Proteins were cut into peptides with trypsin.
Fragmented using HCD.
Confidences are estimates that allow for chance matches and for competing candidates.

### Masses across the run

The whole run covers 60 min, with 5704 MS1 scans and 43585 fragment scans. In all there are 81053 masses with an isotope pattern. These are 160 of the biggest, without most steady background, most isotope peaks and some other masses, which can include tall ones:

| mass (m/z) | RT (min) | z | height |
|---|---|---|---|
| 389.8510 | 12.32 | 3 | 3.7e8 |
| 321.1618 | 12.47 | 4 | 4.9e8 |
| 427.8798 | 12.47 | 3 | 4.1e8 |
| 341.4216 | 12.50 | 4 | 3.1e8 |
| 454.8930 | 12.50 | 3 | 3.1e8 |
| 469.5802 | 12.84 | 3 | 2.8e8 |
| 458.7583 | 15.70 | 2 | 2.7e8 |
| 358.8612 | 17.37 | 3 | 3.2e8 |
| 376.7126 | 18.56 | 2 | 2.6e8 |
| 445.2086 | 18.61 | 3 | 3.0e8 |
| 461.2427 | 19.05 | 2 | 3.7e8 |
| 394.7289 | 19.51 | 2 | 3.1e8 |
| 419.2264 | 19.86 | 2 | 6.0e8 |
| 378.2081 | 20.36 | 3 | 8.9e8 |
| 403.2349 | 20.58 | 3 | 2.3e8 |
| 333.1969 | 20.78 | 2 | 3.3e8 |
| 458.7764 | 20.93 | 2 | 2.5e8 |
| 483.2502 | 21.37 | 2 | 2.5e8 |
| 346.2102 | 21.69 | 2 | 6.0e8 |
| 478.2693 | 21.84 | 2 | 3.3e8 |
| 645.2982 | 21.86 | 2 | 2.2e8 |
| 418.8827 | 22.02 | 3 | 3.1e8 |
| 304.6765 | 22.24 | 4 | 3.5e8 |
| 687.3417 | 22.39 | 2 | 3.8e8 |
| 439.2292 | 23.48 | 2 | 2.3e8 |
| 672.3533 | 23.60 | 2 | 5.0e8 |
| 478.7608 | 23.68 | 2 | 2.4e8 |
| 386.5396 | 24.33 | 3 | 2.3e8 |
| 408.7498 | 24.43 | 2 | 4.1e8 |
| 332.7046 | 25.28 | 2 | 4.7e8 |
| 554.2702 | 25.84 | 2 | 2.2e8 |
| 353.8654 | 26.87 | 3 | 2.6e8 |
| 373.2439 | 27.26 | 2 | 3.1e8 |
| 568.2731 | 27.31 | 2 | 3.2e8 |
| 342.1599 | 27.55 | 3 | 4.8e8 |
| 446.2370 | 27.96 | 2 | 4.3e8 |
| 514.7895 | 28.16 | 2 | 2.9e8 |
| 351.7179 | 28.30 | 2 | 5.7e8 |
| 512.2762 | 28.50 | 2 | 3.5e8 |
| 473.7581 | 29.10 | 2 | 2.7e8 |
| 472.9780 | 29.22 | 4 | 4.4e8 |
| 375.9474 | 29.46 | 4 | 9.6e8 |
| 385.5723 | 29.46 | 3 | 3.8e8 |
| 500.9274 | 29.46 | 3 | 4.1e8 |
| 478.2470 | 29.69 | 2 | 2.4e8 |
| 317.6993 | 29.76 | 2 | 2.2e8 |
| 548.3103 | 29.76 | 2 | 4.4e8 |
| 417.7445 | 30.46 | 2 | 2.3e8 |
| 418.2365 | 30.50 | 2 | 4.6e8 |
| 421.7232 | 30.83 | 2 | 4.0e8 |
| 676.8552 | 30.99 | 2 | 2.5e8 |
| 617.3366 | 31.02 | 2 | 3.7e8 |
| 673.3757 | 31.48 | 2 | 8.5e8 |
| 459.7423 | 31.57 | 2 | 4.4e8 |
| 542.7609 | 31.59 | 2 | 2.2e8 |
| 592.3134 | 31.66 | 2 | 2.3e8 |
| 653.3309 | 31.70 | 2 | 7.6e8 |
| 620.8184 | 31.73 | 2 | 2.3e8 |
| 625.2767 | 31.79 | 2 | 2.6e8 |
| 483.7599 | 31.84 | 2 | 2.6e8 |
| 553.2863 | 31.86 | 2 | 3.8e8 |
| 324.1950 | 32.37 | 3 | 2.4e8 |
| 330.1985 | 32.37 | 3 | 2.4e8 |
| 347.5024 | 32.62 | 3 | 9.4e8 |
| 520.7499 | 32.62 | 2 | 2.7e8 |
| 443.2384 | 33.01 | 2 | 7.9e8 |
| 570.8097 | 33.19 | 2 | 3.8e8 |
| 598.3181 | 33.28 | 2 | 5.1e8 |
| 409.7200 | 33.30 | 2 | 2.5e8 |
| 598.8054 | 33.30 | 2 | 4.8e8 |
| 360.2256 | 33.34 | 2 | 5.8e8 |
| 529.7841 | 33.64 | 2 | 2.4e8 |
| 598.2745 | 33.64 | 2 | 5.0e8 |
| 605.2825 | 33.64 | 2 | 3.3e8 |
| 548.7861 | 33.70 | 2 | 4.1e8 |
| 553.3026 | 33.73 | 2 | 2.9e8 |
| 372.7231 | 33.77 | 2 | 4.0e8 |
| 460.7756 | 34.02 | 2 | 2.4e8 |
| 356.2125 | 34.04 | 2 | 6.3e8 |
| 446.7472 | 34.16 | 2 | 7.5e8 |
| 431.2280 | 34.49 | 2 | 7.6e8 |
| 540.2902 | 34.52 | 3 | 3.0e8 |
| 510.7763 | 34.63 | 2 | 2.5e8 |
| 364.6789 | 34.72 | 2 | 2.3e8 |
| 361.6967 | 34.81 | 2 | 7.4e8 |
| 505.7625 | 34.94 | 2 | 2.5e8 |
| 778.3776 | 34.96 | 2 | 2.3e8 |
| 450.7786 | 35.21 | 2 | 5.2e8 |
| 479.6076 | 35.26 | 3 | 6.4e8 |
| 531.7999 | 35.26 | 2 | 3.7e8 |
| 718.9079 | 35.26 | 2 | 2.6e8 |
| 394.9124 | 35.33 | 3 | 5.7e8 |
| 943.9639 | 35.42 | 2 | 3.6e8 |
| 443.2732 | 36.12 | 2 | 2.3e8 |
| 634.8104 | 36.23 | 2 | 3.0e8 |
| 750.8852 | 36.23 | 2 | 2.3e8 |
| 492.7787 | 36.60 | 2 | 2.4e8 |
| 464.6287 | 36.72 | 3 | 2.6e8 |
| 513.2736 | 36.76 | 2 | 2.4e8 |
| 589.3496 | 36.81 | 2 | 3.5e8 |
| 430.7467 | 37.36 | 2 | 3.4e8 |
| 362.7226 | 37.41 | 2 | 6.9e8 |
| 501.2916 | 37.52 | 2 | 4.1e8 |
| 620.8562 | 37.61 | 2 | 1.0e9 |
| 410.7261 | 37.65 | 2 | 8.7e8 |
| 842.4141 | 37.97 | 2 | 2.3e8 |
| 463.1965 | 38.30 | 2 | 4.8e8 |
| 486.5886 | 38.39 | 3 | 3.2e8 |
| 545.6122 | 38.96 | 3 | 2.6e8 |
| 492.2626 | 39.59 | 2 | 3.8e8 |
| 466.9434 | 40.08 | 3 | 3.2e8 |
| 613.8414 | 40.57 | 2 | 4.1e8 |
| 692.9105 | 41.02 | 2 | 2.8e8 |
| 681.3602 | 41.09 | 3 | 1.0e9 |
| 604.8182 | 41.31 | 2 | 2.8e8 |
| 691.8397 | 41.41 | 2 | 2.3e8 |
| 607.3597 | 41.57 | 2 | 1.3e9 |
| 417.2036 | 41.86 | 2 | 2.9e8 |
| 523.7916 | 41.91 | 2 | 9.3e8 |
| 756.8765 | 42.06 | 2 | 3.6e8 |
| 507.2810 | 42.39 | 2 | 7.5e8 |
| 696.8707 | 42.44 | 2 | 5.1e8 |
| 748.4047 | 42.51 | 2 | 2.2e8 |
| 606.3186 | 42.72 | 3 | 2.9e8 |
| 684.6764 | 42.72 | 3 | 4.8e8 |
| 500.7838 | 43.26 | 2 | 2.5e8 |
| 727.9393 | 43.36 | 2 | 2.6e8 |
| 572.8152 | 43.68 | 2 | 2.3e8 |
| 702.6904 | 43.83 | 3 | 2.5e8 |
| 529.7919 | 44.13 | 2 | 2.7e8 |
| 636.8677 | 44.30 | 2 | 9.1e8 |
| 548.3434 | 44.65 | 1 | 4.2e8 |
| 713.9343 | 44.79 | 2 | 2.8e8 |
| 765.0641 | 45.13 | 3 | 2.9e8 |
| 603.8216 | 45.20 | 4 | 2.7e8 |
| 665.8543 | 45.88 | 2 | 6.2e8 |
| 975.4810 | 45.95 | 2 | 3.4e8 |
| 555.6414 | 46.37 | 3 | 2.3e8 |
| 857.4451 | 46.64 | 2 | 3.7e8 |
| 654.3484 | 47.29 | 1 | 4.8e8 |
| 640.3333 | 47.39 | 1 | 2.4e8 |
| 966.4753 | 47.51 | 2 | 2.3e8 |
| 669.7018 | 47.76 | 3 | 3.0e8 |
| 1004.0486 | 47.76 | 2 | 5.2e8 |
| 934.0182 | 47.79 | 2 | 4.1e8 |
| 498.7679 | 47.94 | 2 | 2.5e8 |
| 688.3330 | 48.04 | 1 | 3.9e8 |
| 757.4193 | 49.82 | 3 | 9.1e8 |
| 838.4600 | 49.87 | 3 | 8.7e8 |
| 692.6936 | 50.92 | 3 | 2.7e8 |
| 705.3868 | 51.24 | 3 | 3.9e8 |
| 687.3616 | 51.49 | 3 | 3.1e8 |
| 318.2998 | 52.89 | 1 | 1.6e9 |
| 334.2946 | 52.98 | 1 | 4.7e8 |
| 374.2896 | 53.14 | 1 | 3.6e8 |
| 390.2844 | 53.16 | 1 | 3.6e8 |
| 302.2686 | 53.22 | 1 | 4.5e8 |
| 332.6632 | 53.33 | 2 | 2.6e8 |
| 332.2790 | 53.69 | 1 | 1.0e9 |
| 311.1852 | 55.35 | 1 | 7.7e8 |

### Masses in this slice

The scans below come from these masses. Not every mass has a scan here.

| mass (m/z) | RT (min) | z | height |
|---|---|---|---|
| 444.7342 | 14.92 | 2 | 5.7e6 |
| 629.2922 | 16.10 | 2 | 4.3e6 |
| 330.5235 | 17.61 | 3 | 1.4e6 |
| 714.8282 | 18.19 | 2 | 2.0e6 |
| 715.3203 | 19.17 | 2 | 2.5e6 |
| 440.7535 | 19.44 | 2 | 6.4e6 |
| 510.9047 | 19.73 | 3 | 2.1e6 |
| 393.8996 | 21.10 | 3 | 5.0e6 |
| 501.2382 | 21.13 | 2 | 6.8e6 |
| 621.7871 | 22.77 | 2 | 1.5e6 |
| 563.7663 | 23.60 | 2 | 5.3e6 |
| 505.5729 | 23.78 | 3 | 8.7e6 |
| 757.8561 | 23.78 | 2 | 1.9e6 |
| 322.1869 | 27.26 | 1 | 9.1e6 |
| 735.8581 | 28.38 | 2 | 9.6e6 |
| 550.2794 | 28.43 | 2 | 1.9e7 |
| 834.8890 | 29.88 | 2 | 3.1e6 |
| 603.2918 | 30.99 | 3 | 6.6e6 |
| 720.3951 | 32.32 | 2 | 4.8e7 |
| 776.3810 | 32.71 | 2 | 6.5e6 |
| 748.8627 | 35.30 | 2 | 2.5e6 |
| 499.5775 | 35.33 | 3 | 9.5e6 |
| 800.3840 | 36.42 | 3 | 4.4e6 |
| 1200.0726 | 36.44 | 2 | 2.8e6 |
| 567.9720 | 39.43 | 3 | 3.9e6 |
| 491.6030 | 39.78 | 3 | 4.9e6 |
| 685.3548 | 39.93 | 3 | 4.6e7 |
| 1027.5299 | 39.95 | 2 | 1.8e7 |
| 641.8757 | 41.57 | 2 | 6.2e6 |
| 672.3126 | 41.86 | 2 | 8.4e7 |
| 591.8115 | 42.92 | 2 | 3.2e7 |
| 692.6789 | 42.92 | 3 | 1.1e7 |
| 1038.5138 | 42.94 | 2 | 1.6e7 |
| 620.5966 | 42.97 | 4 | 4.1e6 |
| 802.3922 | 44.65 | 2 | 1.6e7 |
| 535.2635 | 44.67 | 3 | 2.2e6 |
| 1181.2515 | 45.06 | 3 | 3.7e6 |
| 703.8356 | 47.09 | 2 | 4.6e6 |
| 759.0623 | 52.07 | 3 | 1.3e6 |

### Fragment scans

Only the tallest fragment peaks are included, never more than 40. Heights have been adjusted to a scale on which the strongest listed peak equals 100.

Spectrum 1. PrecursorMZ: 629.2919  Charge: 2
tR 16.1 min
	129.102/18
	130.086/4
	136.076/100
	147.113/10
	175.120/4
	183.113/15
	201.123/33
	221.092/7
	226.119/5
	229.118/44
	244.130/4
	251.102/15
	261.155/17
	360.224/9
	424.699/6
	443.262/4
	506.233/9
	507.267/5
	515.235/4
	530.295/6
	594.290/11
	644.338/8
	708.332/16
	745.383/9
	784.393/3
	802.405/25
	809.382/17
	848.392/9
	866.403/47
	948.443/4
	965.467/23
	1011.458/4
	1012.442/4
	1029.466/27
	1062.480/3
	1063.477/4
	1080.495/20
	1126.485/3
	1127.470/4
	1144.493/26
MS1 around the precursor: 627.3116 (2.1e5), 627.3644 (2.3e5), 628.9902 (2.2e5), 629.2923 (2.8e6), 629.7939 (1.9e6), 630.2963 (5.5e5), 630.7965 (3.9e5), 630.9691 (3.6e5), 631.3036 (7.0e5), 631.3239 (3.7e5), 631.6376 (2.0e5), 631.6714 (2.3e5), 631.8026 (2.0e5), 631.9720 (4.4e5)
First choice: IDYGTNSM[Oxidation]VNK (very high, 99%)
Assignments: 147.113: y1, 261.155: y2, 360.224: y3, 594.290: y5, 708.332: y6, 809.382: y7, 866.403: y8, 1029.466: y9, 515.235: y9^2+, 1144.493: y10, 229.118: b2, 129.102: y1-H2O, 130.086: y1-NH3, 244.130: y2-NH3, 443.262: y4-CH4SO, 530.295: y5-CH4SO, 644.338: y6-CH4SO, 745.383: y7-CH4SO, 802.405: y8-CH4SO, 848.392: y8-H2O, 424.699: y8-H2O^2+, 965.467: y9-CH4SO, 1011.458: y9-H2O, 1012.442: y9-NH3, 506.233: y9-H2O^2+, 1080.495: y10-CH4SO, 1126.485: y10-H2O, 1127.470: y10-NH3, 201.123: a2, 221.092: int YG, 136.076: Y immonium

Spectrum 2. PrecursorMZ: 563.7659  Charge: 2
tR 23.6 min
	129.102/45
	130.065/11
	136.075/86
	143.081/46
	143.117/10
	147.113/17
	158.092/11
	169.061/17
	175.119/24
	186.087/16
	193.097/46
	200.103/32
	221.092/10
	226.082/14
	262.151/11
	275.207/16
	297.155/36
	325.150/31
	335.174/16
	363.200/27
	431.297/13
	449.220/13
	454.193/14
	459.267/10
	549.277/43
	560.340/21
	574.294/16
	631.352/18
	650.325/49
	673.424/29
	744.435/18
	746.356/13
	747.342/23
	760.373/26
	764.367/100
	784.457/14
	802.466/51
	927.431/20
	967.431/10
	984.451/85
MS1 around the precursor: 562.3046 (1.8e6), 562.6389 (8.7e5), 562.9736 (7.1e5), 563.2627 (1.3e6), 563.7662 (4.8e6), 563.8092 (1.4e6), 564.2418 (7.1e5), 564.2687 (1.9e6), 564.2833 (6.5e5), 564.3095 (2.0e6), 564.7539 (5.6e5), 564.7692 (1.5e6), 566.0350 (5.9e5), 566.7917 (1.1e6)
First choice: AAGYNTWTSR (very high, 99%)
Assignments: 175.119: y1, 262.151: y2, 363.200: y3, 549.277: y4, 650.325: y5, 764.367: y6, 927.431: y7, 984.451: y8, 143.081: b2, 200.103: b3, 158.092: y1-NH3, 746.356: y6-H2O, 747.342: y6-NH3, 967.431: y8-NH3, 193.097: int GY-CO, 221.092: int GY, 136.075: Y immonium

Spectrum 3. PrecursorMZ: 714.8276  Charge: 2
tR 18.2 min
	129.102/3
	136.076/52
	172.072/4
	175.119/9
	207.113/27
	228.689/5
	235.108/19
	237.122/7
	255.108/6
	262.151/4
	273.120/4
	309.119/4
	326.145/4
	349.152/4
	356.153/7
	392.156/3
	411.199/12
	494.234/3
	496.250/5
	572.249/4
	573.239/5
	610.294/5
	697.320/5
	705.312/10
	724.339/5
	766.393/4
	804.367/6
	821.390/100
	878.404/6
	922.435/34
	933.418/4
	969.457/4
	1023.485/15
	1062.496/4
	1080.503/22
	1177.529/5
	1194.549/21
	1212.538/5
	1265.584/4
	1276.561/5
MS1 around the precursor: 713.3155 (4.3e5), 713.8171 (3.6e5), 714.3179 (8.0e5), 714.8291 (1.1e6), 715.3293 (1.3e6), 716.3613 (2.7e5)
First choice: YANGTTPNNSFSR (very high, 99%)
Assignments: 175.119: y1, 262.151: y2, 496.250: y4, 610.294: y5, 724.339: y6, 821.390: y7, 411.199: y7^2+, 922.435: y8, 1023.485: y9, 1080.503: y10, 1194.549: y11, 1265.584: y12, 235.108: b2, 349.152: b3, 705.312: b7, 933.418: b9, 804.367: y7-NH3, 1062.496: y10-H2O, 1177.529: y11-NH3, 207.113: a2, 172.072: int NG, 255.108: int NGT-H2O, 273.120: int NGT, 326.145: int PNN, 136.076: Y immonium

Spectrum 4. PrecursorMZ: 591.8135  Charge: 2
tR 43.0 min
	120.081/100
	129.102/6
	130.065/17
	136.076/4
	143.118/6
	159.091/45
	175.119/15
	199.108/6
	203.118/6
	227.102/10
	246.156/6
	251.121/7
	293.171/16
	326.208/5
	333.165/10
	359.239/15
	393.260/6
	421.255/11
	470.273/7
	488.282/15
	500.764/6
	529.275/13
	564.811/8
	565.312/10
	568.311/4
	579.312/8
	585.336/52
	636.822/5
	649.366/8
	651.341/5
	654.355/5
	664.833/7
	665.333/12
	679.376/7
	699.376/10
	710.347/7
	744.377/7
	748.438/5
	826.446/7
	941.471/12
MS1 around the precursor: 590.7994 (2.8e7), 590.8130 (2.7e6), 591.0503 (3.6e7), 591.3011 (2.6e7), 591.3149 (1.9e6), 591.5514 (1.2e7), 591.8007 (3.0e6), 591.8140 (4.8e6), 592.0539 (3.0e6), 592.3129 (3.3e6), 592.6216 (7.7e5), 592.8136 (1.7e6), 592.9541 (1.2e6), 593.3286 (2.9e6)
First choice: AGIDFTFNLGK (high, 90%)
Assignments: 679.376: y6, 826.446: y7, 941.471: y8, 129.102: y1-H2O, 120.081: F immonium

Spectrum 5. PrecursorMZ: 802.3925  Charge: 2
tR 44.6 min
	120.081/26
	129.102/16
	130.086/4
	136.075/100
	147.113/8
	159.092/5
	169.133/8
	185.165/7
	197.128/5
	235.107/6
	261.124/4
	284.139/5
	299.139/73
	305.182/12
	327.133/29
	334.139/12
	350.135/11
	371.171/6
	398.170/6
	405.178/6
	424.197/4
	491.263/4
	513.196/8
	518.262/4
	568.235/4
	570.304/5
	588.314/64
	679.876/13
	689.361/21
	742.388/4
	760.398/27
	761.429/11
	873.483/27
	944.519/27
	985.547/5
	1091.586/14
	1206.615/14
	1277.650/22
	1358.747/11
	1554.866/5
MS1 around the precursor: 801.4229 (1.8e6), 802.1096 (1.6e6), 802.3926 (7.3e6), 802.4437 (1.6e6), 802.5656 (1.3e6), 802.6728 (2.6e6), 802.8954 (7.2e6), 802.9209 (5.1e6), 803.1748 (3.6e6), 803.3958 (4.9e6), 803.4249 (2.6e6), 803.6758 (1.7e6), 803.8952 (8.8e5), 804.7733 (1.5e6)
First choice: YYADFALATPWSAK (very high, 99%)
Assignments: 147.113: y1, 305.182: y3, 491.263: y4, 588.314: y5, 689.361: y6, 760.398: y7, 873.483: y8, 944.519: y9, 1091.586: y10, 1206.615: y11, 1277.650: y12, 327.133: b2, 398.170: b3, 513.196: b4, 129.102: y1-H2O, 130.086: y1-NH3, 570.304: y5-H2O, 742.388: y7-H2O, 299.139: a2, 235.107: int YA, 284.139: int PW, 334.139: int ADF, 350.135: int YAD, 371.171: int PWS, 405.178: int ADFA, 120.081: F immonium, 136.075: Y immonium, 159.092: W immonium

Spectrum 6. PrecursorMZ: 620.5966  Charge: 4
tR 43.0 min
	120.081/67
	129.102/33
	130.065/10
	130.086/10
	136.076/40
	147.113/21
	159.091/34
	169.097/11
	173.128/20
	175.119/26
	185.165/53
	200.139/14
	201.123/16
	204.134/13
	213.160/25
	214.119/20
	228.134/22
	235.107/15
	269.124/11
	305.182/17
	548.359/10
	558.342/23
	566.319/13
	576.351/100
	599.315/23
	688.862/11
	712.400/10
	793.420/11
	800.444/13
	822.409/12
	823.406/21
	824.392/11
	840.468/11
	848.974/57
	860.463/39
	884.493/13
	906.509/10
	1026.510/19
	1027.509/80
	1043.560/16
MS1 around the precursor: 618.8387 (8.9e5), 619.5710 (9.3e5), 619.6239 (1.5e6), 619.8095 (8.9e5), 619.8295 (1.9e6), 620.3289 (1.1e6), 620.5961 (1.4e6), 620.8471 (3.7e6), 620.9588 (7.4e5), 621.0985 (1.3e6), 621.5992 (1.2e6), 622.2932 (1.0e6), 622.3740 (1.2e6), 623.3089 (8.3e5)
First choice: VNASLNLAPSLLDKHLNFNITGK (very high, 99%)
Assignments: 147.113: y1, 204.134: y2, 305.182: y3, 793.420: y7, 906.509: y8, 1043.560: y9, 800.444: y14^2+, 848.974: y15^2+, 566.319: y15^3+, 884.493: y16^2+, 214.119: b2, 599.315: b6, 712.400: b7, 129.102: y1-H2O, 130.086: y1-NH3, 201.123: y4-NH3^2+, 840.468: y15-NH3^2+, 120.081: F immonium

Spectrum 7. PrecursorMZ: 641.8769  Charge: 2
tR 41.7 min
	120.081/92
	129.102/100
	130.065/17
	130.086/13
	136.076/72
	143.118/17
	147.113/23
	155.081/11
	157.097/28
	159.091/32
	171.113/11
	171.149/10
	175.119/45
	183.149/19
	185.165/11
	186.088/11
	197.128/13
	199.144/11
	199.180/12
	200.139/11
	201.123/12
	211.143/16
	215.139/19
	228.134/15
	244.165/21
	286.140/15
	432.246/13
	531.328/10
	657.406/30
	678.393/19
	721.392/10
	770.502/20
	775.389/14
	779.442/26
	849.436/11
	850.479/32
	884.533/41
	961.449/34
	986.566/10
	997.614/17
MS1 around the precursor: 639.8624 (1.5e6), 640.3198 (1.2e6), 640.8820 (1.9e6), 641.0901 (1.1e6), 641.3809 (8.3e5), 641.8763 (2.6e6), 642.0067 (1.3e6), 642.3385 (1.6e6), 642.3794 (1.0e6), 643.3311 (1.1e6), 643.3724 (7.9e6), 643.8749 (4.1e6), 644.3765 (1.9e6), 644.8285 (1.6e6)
First choice: GVELNLNAAILR (very high, 99%)
Assignments: 175.119: y1, 657.406: y6, 884.533: y8, 997.614: y9, 157.097: b2, 286.140: b3, 129.102: a2

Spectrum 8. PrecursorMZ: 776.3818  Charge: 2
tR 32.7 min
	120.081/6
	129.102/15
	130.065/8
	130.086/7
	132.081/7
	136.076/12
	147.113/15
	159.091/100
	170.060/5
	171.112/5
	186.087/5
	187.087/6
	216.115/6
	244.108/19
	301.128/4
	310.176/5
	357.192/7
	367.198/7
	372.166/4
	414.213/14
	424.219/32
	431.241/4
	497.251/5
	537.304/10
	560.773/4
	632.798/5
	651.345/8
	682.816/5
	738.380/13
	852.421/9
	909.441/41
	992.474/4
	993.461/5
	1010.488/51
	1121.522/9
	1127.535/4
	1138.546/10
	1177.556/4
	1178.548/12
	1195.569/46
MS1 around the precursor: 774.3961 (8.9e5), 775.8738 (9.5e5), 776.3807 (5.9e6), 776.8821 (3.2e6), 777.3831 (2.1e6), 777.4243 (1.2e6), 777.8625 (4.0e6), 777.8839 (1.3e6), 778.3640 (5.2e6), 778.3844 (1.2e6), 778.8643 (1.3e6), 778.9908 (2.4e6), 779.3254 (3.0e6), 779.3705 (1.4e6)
First choice: LGWGQTGNSNIGGYK (low, 50%) / IGWGQTGNSNIGGYK (low, 50%)
Mass alone cannot separate the I and L versions.
Assignments for the leading candidate: 147.113: y1, 310.176: y2, 367.198: y3, 424.219: y4, 537.304: y5, 651.345: y6, 738.380: y7, 852.421: y8, 909.441: y9, 1010.488: y10, 1138.546: y11, 1195.569: y12, 171.112: b2, 357.192: b3, 414.213: b4, 129.102: y1-H2O, 130.086: y1-NH3, 992.474: y10-H2O, 993.461: y10-NH3, 1121.522: y11-NH3, 560.773: y11-H2O^2+, 1177.556: y12-H2O, 1178.548: y12-NH3, 682.816: y13-NH3^2+, 186.087: int GQ, 216.115: int GW-CO, 244.108: int GW, 301.128: int GWG, 372.166: int WGQ, 136.076: Y immonium, 159.091: W immonium

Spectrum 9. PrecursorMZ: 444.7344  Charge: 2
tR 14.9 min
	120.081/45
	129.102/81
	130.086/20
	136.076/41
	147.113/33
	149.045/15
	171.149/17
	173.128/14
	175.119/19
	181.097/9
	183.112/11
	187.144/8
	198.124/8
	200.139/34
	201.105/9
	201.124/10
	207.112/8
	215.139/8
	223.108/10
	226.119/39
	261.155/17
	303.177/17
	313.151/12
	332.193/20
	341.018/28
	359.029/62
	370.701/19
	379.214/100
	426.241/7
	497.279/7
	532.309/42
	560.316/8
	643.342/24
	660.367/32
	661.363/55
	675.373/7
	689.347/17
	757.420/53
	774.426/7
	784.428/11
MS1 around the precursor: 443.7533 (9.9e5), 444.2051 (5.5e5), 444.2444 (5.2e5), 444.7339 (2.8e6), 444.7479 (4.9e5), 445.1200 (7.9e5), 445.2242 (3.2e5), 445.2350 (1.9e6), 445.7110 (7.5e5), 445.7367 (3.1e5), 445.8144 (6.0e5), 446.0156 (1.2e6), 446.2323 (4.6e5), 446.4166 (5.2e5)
First choice: MPQSIANK (high, 95%)
Assignments: 147.113: y1, 261.155: y2, 332.193: y3, 532.309: y5, 660.367: y6, 757.420: y7, 379.214: y7^2+, 129.102: y1-H2O, 130.086: y1-NH3, 643.342: y6-NH3, 370.701: y7-NH3^2+, 201.105: a2, 313.151: int PQS

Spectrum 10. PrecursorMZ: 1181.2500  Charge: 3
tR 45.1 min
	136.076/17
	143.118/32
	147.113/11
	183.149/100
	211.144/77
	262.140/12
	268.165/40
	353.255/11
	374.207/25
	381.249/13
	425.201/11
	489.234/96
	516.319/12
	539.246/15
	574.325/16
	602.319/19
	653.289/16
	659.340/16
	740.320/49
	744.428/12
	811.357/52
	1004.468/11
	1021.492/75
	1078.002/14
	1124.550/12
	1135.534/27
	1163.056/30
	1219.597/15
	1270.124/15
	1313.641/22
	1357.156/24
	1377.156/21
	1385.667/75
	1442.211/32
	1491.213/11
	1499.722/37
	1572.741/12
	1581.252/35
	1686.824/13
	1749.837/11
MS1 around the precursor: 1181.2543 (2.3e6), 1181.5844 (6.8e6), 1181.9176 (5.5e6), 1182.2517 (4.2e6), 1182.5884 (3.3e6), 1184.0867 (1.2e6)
First choice: GLPLYDLGSSTLGINRPFNNNYNPIASNNYDK (very high, 99%)
Assignments: 147.113: y1, 262.140: y2, 425.201: y3, 539.246: y4, 653.289: y5, 740.320: y6, 811.357: y7, 1021.492: y9, 1135.534: y10, 1078.002: y18^2+, 1163.056: y20^2+, 1219.597: y21^2+, 1270.124: y22^2+, 1313.641: y23^2+, 1357.156: y24^2+, 1385.667: y25^2+, 1442.211: y26^2+, 1499.722: y27^2+, 1581.252: y28^2+, 1124.550: y30^3+, 268.165: b3, 381.249: b4, 659.340: b6, 1004.468: y9-NH3, 1377.156: y25-NH3^2+, 1491.213: y27-NH3^2+, 1572.741: y28-NH3^2+, 143.118: a2, 353.255: a4, 183.149: int LP-CO, 211.144: int LP, 374.207: int PLY, 489.234: int PLYD, 602.319: int PLYDL, 136.076: Y immonium

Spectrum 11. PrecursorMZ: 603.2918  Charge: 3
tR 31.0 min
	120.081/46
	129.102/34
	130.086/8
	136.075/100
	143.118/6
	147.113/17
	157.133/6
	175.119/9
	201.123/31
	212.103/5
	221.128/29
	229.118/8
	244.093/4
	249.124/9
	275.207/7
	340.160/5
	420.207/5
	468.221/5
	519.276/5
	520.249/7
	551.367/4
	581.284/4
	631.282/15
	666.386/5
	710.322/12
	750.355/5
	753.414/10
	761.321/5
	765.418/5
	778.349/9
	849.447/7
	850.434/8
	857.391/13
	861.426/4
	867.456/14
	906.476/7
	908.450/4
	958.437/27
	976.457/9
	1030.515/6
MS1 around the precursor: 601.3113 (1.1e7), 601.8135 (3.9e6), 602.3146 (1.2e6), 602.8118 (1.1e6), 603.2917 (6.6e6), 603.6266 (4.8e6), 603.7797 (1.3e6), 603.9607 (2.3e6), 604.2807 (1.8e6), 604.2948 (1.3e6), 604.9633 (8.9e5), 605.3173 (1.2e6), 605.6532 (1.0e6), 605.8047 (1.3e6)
First choice: YPNQQFYNSDYLKK (very high, 99%)
Assignments: 147.113: y1, 275.207: y2, 666.386: y5, 753.414: y6, 867.456: y7, 1030.515: y8, 631.282: b5, 778.349: b6, 129.102: y1-H2O, 130.086: y1-NH3, 849.447: y7-H2O, 850.434: y7-NH3, 761.321: b6-NH3, 750.355: a6, 212.103: int PN, 340.160: int PNQ, 468.221: int PNQQ, 120.081: F immonium, 136.075: Y immonium

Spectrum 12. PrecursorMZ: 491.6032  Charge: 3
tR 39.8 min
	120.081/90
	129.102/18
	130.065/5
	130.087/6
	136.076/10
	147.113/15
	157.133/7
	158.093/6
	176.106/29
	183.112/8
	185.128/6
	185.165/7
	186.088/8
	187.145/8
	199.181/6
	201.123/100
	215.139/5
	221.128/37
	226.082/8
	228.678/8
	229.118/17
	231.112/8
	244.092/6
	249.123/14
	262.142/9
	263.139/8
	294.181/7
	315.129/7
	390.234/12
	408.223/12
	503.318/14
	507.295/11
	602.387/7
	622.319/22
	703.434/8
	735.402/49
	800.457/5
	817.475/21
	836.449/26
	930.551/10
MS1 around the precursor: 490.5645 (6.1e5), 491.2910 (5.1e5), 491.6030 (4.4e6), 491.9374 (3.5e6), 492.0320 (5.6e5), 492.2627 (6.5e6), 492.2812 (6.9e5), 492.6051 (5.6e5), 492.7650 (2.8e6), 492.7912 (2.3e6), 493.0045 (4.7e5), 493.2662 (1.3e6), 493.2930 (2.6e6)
First choice: DLENALNTVIKDK (very high, 99%)
Assignments: 147.113: y1, 262.142: y2, 390.234: y3, 503.318: y4, 602.387: y5, 703.434: y6, 817.475: y7, 229.118: b2, 129.102: y1-H2O, 130.087: y1-NH3, 800.457: y7-NH3, 201.123: a2, 315.129: int ENA

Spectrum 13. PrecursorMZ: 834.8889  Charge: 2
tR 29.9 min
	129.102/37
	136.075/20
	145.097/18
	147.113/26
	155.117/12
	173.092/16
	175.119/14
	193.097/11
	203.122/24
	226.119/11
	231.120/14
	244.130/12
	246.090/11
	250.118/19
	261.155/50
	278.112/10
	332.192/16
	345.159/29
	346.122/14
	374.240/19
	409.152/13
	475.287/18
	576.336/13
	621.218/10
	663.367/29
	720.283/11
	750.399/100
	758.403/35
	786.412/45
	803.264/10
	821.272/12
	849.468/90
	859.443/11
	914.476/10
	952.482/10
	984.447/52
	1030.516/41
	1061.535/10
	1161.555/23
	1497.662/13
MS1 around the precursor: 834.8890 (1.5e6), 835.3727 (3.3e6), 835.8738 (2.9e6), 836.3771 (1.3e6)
First choice: VMNYMGNTPETVANK (very high, 99%)
Assignments: 147.113: y1, 261.155: y2, 332.192: y3, 758.403: y7, 859.443: y8, 1030.516: y10, 1161.555: y11, 345.159: b3, 129.102: y1-H2O, 244.130: y2-NH3, 203.122: a2, 409.152: int MNY, 136.075: Y immonium

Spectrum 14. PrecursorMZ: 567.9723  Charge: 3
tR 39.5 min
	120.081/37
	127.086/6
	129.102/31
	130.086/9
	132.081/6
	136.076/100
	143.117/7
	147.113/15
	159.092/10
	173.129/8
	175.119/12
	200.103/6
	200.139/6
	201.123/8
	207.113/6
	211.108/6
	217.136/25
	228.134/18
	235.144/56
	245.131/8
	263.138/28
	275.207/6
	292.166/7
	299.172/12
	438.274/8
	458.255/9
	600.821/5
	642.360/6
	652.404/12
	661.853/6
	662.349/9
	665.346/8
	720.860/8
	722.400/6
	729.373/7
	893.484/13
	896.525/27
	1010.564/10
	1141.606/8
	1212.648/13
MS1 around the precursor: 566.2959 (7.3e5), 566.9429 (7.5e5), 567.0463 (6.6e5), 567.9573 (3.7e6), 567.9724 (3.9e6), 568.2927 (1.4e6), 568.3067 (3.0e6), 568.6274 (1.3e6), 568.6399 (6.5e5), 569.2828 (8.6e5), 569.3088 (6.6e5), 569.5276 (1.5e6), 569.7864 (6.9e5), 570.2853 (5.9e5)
First choice: VYVQAMNPFTIYKK (very high, 99%)
Assignments: 147.113: y1, 275.207: y2, 438.274: y3, 652.404: y5, 896.525: y7, 1010.564: y8, 1141.606: y9, 1212.648: y10, 263.138: b2, 129.102: y1-H2O, 130.086: y1-NH3, 661.853: y11-H2O^2+, 662.349: y11-NH3^2+, 245.131: b2-H2O, 235.144: a2, 200.103: int QA, 200.139: int VQ-CO, 228.134: int VQ, 292.166: int YK, 299.172: int VQA, 120.081: F immonium, 136.076: Y immonium

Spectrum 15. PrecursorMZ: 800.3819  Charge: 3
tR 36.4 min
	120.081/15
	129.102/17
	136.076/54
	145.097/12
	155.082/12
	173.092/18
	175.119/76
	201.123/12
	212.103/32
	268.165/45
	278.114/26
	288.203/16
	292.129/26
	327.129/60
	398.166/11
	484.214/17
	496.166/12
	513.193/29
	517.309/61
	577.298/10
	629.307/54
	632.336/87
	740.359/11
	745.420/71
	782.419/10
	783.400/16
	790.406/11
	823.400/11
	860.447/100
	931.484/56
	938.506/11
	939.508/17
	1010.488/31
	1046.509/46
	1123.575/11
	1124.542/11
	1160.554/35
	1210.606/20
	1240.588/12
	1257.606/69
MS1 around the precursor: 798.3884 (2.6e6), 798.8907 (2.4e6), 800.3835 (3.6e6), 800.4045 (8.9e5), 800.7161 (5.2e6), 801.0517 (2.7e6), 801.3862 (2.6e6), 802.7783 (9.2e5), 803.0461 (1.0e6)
First choice: ATLYQYTATEPNDADIDTQIR (very high, 99%)
Assignments: 175.119: y1, 288.203: y2, 517.309: y4, 632.336: y5, 745.420: y6, 860.447: y7, 931.484: y8, 1046.509: y9, 1160.554: y10, 1257.606: y11, 629.307: y11^2+, 173.092: b2, 577.298: b5, 740.359: b6, 1240.588: y11-NH3, 155.082: b2-H2O, 268.165: b3-H2O, 823.400: b7-H2O, 145.097: a2, 212.103: int PN, 292.129: int YQ, 327.129: int PND, 398.166: int PNDA, 513.193: int PNDAD, 136.076: Y immonium

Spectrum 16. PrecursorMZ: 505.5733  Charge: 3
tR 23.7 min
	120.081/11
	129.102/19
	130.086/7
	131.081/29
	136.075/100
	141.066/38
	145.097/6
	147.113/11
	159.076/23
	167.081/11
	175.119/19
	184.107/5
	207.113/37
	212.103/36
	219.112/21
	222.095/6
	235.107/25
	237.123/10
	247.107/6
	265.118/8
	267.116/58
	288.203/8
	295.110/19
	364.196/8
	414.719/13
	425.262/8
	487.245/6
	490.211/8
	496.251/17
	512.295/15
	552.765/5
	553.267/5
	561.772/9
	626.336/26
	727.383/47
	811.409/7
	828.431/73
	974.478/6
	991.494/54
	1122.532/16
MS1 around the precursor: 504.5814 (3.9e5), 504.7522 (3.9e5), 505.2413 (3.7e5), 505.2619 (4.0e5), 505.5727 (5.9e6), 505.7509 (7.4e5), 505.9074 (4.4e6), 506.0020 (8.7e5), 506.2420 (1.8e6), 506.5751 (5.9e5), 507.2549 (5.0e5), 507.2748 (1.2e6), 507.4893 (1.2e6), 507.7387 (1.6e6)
First choice: GTAYMYTTNSHLR (very high, 99%)
Assignments: 175.119: y1, 288.203: y2, 425.262: y3, 512.295: y4, 626.336: y5, 727.383: y6, 364.196: y6^2+, 828.431: y7, 414.719: y7^2+, 991.494: y8, 496.251: y8^2+, 1122.532: y9, 561.772: y9^2+, 159.076: b2, 811.409: y7-NH3, 487.245: y8-H2O^2+, 552.765: y9-H2O^2+, 141.066: b2-H2O, 212.103: b3-H2O, 131.081: a2, 207.113: int AY-CO, 235.107: int AY, 237.123: int YT-CO, 247.107: int YT-H2O, 265.118: int YT, 267.116: int YM-CO, 295.110: int YM, 136.075: Y immonium, 553.267: y9-H2O^2+ 13C

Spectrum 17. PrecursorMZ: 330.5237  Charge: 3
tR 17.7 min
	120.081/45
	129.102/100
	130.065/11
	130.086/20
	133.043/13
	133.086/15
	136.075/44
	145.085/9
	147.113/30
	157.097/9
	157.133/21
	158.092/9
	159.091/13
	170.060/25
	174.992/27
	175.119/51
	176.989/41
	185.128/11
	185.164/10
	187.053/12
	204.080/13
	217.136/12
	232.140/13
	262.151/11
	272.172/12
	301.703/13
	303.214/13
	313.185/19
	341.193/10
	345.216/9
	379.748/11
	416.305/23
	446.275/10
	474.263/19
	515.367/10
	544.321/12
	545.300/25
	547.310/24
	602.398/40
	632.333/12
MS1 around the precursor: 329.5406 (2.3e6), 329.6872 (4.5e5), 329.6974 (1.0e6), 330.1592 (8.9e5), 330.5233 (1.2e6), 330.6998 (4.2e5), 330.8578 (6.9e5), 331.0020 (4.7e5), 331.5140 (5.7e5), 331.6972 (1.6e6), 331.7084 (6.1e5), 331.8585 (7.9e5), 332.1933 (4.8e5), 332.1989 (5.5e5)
First choice: C[Carbamidomethyl]AGVSVLKR (very high, 99%)
Assignments: 175.119: y1, 303.214: y2, 515.367: y4, 602.398: y5, 301.703: y5^2+, 379.748: y7^2+, 158.092: y1-NH3, 133.043: a1, 204.080: a2

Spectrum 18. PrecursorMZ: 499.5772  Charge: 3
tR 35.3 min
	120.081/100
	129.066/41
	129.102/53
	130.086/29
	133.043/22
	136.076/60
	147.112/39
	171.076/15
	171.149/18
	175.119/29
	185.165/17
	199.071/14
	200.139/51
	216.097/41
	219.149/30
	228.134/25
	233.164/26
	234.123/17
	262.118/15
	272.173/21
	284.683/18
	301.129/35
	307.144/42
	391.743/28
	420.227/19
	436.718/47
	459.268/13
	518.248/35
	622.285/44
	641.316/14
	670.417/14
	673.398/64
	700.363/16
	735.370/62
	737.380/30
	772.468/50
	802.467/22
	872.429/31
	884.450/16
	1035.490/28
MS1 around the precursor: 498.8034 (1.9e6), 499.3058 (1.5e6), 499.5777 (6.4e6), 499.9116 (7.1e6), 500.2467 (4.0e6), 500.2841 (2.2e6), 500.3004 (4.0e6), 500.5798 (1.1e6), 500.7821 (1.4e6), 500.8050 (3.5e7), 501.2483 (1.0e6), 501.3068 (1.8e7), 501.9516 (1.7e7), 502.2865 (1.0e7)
First choice: TNFVYHLSDLC[Carbamidomethyl]K (very high, 99%)
Assignments: 147.112: y1, 307.144: y2, 420.227: y3, 622.285: y5, 735.370: y6, 872.429: y7, 436.718: y7^2+, 1035.490: y8, 518.248: y8^2+, 641.316: y10^2+, 216.097: b2, 129.102: y1-H2O, 130.086: y1-NH3, 199.071: b2-NH3, 234.123: int NF-CO, 262.118: int NF, 301.129: int YH, 120.081: F immonium, 133.043: C(cam) immonium, 136.076: Y immonium

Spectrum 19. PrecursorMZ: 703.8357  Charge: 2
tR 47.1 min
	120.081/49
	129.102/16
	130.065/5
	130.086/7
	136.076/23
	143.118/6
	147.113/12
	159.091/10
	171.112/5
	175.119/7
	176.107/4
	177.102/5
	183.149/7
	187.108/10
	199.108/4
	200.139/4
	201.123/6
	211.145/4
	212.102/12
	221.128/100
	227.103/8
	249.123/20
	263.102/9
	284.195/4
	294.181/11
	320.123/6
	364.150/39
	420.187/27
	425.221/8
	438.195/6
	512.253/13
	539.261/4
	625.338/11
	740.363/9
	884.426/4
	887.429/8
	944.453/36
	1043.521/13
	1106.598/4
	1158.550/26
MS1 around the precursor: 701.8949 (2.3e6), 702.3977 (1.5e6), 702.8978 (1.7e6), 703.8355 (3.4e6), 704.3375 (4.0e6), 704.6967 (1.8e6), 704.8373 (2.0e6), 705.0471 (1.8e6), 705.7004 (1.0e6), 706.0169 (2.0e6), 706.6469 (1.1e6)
First choice: TFDVGFDLSMFK (very high, 99%)
Assignments: 147.113: y1, 294.181: y2, 425.221: y3, 512.253: y4, 625.338: y5, 740.363: y6, 887.429: y7, 944.453: y8, 1043.521: y9, 1158.550: y10, 249.123: b2, 364.150: b3, 129.102: y1-H2O, 130.086: y1-NH3, 221.128: a2, 201.123: int LS, 263.102: int FD, 320.123: int GFD, 120.081: F immonium

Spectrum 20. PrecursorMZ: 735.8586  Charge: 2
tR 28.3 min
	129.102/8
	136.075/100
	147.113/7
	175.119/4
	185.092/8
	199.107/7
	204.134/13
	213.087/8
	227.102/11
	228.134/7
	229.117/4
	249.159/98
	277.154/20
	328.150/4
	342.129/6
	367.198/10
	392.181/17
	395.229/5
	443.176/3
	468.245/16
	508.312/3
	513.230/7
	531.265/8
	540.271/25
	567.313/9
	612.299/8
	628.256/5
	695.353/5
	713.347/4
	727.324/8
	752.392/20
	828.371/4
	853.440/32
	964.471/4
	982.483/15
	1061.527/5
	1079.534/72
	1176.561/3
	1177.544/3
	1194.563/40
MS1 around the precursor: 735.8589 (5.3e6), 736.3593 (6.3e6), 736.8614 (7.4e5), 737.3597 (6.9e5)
First choice: YIDPETGQVTYGK (very high, 99%)
Assignments: 147.113: y1, 204.134: y2, 367.198: y3, 468.245: y4, 567.313: y5, 752.392: y7, 853.440: y8, 982.483: y9, 1079.534: y10, 540.271: y10^2+, 1194.563: y11, 277.154: b2, 392.181: b3, 129.102: y1-H2O, 964.471: y9-H2O, 1061.527: y10-H2O, 531.265: y10-H2O^2+, 1176.561: y11-H2O, 1177.544: y11-NH3, 249.159: a2, 185.092: int DP-CO, 199.107: int PE-CO, 213.087: int DP, 227.102: int PE, 228.134: int QV, 229.117: int ID, 328.150: int PET, 342.129: int DPE, 443.176: int DPET, 513.230: int PETGQ, 612.299: int PETGQV, 136.075: Y immonium

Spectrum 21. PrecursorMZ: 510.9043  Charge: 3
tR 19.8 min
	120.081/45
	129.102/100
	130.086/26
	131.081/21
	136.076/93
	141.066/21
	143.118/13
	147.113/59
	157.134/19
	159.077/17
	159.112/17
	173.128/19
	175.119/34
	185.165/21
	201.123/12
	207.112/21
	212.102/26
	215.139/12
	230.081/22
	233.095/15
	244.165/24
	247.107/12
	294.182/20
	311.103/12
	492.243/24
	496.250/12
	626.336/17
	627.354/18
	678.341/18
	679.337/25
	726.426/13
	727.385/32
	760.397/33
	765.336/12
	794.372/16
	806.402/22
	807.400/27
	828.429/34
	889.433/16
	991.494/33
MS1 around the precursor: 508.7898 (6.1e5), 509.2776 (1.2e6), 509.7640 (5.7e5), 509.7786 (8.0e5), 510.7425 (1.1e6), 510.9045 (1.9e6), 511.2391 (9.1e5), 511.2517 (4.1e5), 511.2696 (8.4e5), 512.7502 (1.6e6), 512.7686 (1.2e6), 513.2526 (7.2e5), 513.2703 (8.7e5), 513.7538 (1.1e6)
Against scan 16, the neutral mass is about 15.99 Da heavier. Shared peaks include that scan's b2, y1, y5, y6, y7, y8 and y8^2+.
First choice: GTAYM[Oxidation]YTTNSHLR (very high, 99%)
Assignments: 175.119: y1, 626.336: y5, 727.385: y6, 828.429: y7, 991.494: y8, 496.250: y8^2+, 159.077: b2, 141.066: b2-H2O, 212.102: b3-H2O, 131.081: a2, 136.076: Y immonium

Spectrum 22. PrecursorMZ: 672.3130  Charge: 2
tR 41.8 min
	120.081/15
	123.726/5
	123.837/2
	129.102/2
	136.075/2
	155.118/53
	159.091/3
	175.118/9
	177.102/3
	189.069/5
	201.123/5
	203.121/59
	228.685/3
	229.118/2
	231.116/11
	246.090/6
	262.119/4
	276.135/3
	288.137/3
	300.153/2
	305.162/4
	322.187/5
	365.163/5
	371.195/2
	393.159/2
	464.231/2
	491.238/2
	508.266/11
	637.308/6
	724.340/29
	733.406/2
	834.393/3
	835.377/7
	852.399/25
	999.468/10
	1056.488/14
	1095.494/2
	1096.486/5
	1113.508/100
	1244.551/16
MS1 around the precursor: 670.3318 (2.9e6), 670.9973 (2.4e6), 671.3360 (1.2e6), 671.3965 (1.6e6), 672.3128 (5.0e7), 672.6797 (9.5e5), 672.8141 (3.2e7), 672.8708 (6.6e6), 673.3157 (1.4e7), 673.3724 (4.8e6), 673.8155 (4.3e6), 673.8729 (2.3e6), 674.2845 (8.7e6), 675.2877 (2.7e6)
First choice: VMGGFQSEWFR (very high, 99%)
Assignments: 175.118: y1, 322.187: y2, 508.266: y3, 637.308: y4, 724.340: y5, 852.399: y6, 999.468: y7, 1056.488: y8, 1113.508: y9, 1244.551: y10, 231.116: b2, 288.137: b3, 305.162: y2-NH3, 491.238: y3-NH3, 834.393: y6-H2O, 835.377: y6-NH3, 1095.494: y9-H2O, 1096.486: y9-NH3, 203.121: a2, 189.069: int MG, 246.090: int MGG, 262.119: int GGF, 276.135: int FQ, 393.159: int MGGF, 120.081: F immonium, 159.091: W immonium

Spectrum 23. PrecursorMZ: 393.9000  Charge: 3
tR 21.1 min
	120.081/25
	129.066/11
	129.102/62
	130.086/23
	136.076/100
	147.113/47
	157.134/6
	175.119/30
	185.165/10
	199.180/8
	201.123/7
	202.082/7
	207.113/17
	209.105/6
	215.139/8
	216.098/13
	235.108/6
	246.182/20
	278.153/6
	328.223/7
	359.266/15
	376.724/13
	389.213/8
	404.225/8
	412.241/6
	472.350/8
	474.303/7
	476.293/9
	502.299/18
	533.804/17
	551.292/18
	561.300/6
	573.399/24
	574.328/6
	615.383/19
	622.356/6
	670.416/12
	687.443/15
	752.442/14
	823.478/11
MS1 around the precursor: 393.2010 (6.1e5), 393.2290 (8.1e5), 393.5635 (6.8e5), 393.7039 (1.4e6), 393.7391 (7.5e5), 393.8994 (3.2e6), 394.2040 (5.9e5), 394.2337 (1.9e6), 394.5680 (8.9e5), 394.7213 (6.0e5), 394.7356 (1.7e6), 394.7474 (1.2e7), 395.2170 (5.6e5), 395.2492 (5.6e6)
First choice: IDKAHLLVDR (very high, 99%)
Assignments: 175.119: y1, 389.213: y3, 502.299: y4, 615.383: y5, 752.442: y6, 376.724: y6^2+, 823.478: y7, 412.241: y7^2+, 476.293: y8^2+, 533.804: y9^2+, 201.123: a2

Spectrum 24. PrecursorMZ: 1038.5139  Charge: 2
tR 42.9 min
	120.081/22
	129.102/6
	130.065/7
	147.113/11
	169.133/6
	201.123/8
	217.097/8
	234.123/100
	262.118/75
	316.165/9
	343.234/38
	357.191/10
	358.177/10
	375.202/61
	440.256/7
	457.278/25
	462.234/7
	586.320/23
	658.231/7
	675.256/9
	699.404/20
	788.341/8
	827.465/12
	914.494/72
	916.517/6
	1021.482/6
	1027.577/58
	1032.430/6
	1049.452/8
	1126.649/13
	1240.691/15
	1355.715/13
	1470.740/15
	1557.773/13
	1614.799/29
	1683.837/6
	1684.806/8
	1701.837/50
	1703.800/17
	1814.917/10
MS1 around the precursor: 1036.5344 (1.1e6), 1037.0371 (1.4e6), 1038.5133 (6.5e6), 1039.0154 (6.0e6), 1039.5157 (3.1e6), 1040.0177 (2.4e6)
First choice: NFLSGSDDNVISQIENPVK (very high, 99%)
Assignments: 147.113: y1, 343.234: y3, 457.278: y4, 586.320: y5, 699.404: y6, 827.465: y7, 914.494: y8, 1027.577: y9, 1126.649: y10, 1240.691: y11, 1355.715: y12, 1470.740: y13, 1557.773: y14, 1614.799: y15, 1701.837: y16, 1814.917: y17, 262.118: b2, 375.202: b3, 462.234: b4, 1049.452: b10, 129.102: y1-H2O, 1684.806: y16-NH3, 357.191: b3-H2O, 358.177: b3-NH3, 1032.430: b10-NH3, 234.123: a2, 201.123: int LS, 120.081: F immonium

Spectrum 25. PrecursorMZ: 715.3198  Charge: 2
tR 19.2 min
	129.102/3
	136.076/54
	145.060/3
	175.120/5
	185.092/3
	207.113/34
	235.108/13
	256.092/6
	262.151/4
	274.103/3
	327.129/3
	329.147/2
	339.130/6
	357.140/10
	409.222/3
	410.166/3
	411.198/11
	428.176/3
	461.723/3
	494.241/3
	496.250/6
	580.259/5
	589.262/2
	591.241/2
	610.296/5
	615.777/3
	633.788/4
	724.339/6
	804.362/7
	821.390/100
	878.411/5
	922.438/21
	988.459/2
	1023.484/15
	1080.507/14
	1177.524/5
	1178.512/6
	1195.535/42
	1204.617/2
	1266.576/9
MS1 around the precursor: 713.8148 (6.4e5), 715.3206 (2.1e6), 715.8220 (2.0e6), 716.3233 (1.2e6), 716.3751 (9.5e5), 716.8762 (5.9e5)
Compared with scan 3, this peptide measures about 0.98 Da heavier. Recurring here: scan 3's y4, y5, y6, y7, y7^2+, y8, y9 and y10. Shifted by that mass: scan 3's y11 to 1195.535, y12 to 1266.576.
First choice: YAN[Deamidated]GTTPNNSFSR (very high, 99%)
Assignments: 175.120: y1, 262.151: y2, 409.222: y3, 496.250: y4, 610.296: y5, 724.339: y6, 821.390: y7, 411.198: y7^2+, 922.438: y8, 461.723: y8^2+, 1023.484: y9, 1080.507: y10, 1195.535: y11, 1266.576: y12, 633.788: y12^2+, 235.108: b2, 804.362: y7-NH3, 1177.524: y11-H2O, 1178.512: y11-NH3, 589.262: y11-H2O^2+, 591.241: b6-H2O, 207.113: a2, 256.092: int N[Deamidated]GT-H2O, 274.103: int N[Deamidated]GT, 136.076: Y immonium

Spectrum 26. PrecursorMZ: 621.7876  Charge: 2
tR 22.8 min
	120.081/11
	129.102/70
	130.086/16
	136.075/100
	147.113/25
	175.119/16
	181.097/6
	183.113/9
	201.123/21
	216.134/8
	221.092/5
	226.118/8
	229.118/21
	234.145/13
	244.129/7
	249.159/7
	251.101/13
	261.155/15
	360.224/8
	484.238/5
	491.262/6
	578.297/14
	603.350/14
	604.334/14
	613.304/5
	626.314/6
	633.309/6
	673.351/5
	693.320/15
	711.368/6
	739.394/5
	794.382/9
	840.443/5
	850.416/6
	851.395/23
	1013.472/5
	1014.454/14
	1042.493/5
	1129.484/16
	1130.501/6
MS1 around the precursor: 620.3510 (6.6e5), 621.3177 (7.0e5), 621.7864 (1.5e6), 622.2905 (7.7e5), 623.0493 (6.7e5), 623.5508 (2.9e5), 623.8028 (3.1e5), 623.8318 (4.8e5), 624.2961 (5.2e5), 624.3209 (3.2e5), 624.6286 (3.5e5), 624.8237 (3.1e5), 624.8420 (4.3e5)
Relative to scan 1, this peptide measures about 15.01 Da lighter. Shared peaks include scan 1's b2, y1, y2 and y3. Shifted by that mass: that scan's y6 to 693.320, y8 to 851.395, y9 to 1014.454, y10 to 1129.484.
First choice: IDYGTN[Deamidated]SMVNK (very high, 99%)
Assignments: 147.113: y1, 261.155: y2, 360.224: y3, 491.262: y4, 578.297: y5, 693.320: y6, 851.395: y8, 1014.454: y9, 1129.484: y10, 229.118: b2, 129.102: y1-H2O, 130.086: y1-NH3, 244.129: y2-NH3, 201.123: a2, 221.092: int YG, 136.075: Y immonium

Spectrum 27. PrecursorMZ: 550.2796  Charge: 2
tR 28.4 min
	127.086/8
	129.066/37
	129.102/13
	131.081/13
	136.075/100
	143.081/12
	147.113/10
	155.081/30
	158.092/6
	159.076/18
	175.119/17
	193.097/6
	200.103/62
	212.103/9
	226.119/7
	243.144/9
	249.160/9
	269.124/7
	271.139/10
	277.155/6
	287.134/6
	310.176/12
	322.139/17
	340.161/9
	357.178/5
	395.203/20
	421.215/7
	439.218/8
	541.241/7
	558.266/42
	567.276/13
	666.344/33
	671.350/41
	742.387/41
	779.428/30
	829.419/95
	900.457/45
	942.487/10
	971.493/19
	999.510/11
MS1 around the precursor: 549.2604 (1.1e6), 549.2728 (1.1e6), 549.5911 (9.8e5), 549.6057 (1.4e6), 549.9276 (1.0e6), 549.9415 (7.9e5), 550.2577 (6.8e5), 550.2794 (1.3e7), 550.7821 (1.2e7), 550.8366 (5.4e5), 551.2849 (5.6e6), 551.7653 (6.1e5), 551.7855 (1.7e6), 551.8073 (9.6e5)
First choice: GAAASALYGYR (very high, 99%)
Assignments: 175.119: y1, 395.203: y3, 558.266: y4, 671.350: y5, 742.387: y6, 829.419: y7, 900.457: y8, 971.493: y9, 129.066: b2, 200.103: b3, 271.139: b4, 158.092: y1-NH3, 541.241: y4-NH3, 340.161: b5-H2O, 243.144: a4, 131.081: int AS-CO, 143.081: int AA, 159.076: int AS, 249.160: int LY-CO, 277.155: int LY, 136.075: Y immonium

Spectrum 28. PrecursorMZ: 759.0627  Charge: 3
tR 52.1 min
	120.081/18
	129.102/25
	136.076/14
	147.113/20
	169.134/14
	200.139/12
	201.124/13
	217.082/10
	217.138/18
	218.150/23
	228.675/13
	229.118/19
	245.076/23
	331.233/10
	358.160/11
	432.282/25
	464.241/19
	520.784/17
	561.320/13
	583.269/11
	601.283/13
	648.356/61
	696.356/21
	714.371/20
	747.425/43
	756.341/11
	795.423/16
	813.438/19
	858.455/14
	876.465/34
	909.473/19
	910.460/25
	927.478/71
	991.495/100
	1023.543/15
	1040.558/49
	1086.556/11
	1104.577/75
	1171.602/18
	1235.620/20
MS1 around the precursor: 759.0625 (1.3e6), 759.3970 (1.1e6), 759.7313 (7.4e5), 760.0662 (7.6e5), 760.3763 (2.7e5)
First choice: EDLKDIVNLMLDEVSETIAK (very high, 99%)
Assignments: 147.113: y1, 218.150: y2, 331.233: y3, 432.282: y4, 561.320: y5, 648.356: y6, 747.425: y7, 876.465: y8, 991.495: y9, 1104.577: y10, 1235.620: y11, 245.076: b2, 358.160: b3, 601.283: b5, 714.371: b6, 813.438: b7, 927.478: b8, 464.241: b8^2+, 1040.558: b9, 520.784: b9^2+, 1171.602: b10, 129.102: y1-H2O, 200.139: y2-H2O, 201.124: y2-NH3, 858.455: y8-H2O, 1086.556: y10-H2O, 583.269: b5-H2O, 696.356: b6-H2O, 795.423: b7-H2O, 909.473: b8-H2O, 910.460: b8-NH3, 1023.543: b9-NH3, 217.082: a2, 229.118: int DL

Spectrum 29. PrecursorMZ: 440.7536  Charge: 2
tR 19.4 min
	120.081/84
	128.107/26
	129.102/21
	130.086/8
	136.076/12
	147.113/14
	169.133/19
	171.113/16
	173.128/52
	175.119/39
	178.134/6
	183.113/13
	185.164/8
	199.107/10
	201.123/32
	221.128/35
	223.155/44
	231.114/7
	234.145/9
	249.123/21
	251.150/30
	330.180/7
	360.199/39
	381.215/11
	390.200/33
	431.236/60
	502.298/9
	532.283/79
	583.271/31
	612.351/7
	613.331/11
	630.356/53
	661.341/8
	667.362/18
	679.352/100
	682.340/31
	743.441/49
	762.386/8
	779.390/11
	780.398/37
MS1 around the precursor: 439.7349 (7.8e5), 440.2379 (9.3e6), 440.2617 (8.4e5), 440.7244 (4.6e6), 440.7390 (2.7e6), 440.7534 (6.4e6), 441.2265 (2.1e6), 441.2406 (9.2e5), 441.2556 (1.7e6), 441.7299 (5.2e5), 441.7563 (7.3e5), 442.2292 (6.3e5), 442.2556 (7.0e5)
First choice: HLQVLDR (high, 85%) / something unlisted (very low, 15%)
Assignments: 175.119: y1, 502.298: y4, 630.356: y5, 743.441: y6, 251.150: b2, 612.351: y5-H2O, 613.331: y5-NH3, 223.155: a2

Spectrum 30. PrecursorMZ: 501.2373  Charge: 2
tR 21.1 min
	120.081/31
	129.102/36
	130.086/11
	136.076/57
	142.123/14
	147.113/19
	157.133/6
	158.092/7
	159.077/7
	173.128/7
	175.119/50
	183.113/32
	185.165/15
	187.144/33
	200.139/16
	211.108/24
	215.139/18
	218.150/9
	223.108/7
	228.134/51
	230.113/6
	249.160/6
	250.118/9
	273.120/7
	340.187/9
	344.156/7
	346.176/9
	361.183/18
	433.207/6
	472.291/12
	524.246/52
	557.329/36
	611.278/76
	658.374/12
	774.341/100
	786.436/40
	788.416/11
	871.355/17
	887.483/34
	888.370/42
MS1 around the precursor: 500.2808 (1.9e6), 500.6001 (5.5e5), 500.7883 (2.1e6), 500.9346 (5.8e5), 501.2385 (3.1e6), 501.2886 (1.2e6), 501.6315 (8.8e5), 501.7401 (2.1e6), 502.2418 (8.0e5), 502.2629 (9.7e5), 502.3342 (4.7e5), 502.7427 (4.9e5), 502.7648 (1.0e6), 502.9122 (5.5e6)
First choice: LNYSYADR (very high, 98%)
Assignments: 175.119: y1, 361.183: y3, 524.246: y4, 611.278: y5, 774.341: y6, 228.134: b2, 158.092: y1-NH3, 273.120: y2-NH3, 344.156: y3-NH3, 871.355: y7-NH3, 211.108: b2-NH3, 200.139: a2, 136.076: Y immonium

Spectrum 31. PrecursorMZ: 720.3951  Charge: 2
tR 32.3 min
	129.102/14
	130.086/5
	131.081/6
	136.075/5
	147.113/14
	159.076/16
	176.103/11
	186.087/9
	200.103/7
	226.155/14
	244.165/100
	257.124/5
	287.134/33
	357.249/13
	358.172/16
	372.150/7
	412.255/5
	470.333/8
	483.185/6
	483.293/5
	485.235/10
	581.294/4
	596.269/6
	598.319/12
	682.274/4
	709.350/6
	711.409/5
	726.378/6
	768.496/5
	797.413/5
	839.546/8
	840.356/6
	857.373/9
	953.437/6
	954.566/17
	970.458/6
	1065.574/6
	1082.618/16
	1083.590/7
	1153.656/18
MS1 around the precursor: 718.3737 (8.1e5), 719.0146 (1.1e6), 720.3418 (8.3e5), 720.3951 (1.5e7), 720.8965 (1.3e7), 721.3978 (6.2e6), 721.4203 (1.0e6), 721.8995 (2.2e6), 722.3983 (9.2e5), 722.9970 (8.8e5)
First choice: TGQAQDANAILIPK (very high, 99%)
Assignments: 147.113: y1, 244.165: y2, 357.249: y3, 470.333: y4, 768.496: y7, 954.566: y9, 1082.618: y10, 1153.656: y11, 159.076: b2, 287.134: b3, 358.172: b4, 857.373: b9, 970.458: b10, 129.102: y1-H2O, 130.086: y1-NH3, 226.155: y2-H2O, 953.437: b10-NH3, 131.081: a2, 186.087: int GQ, 200.103: int QA, 257.124: int GQA, 372.150: int DANA, 412.255: int NAIL

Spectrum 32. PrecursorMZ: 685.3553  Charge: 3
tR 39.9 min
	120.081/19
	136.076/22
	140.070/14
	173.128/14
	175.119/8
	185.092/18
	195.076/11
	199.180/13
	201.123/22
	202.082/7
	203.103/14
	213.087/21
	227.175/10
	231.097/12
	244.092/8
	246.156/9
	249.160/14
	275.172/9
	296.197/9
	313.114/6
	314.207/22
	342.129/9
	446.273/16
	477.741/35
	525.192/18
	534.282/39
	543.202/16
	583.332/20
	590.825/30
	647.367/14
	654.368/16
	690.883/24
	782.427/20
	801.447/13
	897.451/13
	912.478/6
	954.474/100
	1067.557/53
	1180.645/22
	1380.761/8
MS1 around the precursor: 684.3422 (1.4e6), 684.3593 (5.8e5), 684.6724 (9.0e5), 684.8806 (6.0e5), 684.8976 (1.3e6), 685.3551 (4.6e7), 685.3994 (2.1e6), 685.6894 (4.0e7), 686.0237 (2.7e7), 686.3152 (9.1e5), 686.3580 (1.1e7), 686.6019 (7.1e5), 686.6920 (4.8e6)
First choice: ETENSLSLLIGDQAHSIAR (very high, 99%)
Assignments: 175.119: y1, 246.156: y2, 446.273: y4, 583.332: y5, 654.368: y6, 782.427: y7, 897.451: y8, 954.474: y9, 477.741: y9^2+, 1067.557: y10, 534.282: y10^2+, 1180.645: y11, 590.825: y11^2+, 647.367: y12^2+, 1380.761: y13, 690.883: y13^2+, 912.478: y17^2+, 231.097: b2, 213.087: b2-H2O, 342.129: b3-H2O, 543.202: b5-H2O, 203.103: a2, 173.128: int SL-CO, 199.180: int LL-CO, 201.123: int SL, 202.082: int NS, 227.175: int LL, 244.092: int EN, 296.197: int LSL-H2O, 314.207: int LSL

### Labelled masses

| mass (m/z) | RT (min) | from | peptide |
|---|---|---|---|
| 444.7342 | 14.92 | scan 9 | MPQSIANK |
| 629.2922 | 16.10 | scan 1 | IDYGTNSM[Oxidation]VNK |
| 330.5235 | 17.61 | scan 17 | C[Carbamidomethyl]AGVSVLKR |
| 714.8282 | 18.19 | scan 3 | YANGTTPNNSFSR |
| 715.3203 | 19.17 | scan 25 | YAN[Deamidated]GTTPNNSFSR |
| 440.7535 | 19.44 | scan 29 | HLQVLDR |
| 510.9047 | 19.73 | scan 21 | GTAYM[Oxidation]YTTNSHLR |
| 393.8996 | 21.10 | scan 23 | IDKAHLLVDR |
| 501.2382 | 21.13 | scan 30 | LNYSYADR |
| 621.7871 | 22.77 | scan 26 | IDYGTN[Deamidated]SMVNK |
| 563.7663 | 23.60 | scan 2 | AAGYNTWTSR |
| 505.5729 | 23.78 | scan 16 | GTAYMYTTNSHLR |
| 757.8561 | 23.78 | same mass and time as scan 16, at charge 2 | GTAYMYTTNSHLR |
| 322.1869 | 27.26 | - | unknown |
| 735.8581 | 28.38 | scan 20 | YIDPETGQVTYGK |
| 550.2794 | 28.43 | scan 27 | GAAASALYGYR |
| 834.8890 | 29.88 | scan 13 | VMNYMGNTPETVANK |
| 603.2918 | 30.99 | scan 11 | YPNQQFYNSDYLKK |
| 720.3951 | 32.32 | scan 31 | TGQAQDANAILIPK |
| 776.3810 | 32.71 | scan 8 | LGWGQTGNSNIGGYK (I or L uncertain) |
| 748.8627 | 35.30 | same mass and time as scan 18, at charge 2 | TNFVYHLSDLC[Carbamidomethyl]K |
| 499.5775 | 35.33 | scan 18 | TNFVYHLSDLC[Carbamidomethyl]K |
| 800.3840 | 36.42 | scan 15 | ATLYQYTATEPNDADIDTQIR |
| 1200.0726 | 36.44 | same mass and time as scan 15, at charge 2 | ATLYQYTATEPNDADIDTQIR |
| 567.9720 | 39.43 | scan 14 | VYVQAMNPFTIYKK |
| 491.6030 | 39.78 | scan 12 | DLENALNTVIKDK |
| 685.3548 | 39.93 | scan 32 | ETENSLSLLIGDQAHSIAR |
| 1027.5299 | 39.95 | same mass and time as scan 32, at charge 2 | ETENSLSLLIGDQAHSIAR |
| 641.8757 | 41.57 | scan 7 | GVELNLNAAILR |
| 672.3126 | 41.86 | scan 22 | VMGGFQSEWFR |
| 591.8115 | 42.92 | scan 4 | AGIDFTFNLGK |
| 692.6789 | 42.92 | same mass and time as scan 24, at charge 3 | NFLSGSDDNVISQIENPVK |
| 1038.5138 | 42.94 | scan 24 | NFLSGSDDNVISQIENPVK |
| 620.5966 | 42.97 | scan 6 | VNASLNLAPSLLDKHLNFNITGK |
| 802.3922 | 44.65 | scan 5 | YYADFALATPWSAK |
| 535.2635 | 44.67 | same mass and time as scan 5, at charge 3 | YYADFALATPWSAK |
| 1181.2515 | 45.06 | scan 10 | GLPLYDLGSSTLGINRPFNNNYNPIASNNYDK |
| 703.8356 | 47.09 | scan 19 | TFDVGFDLSMFK |
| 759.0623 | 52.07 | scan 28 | EDLKDIVNLMLDEVSETIAK |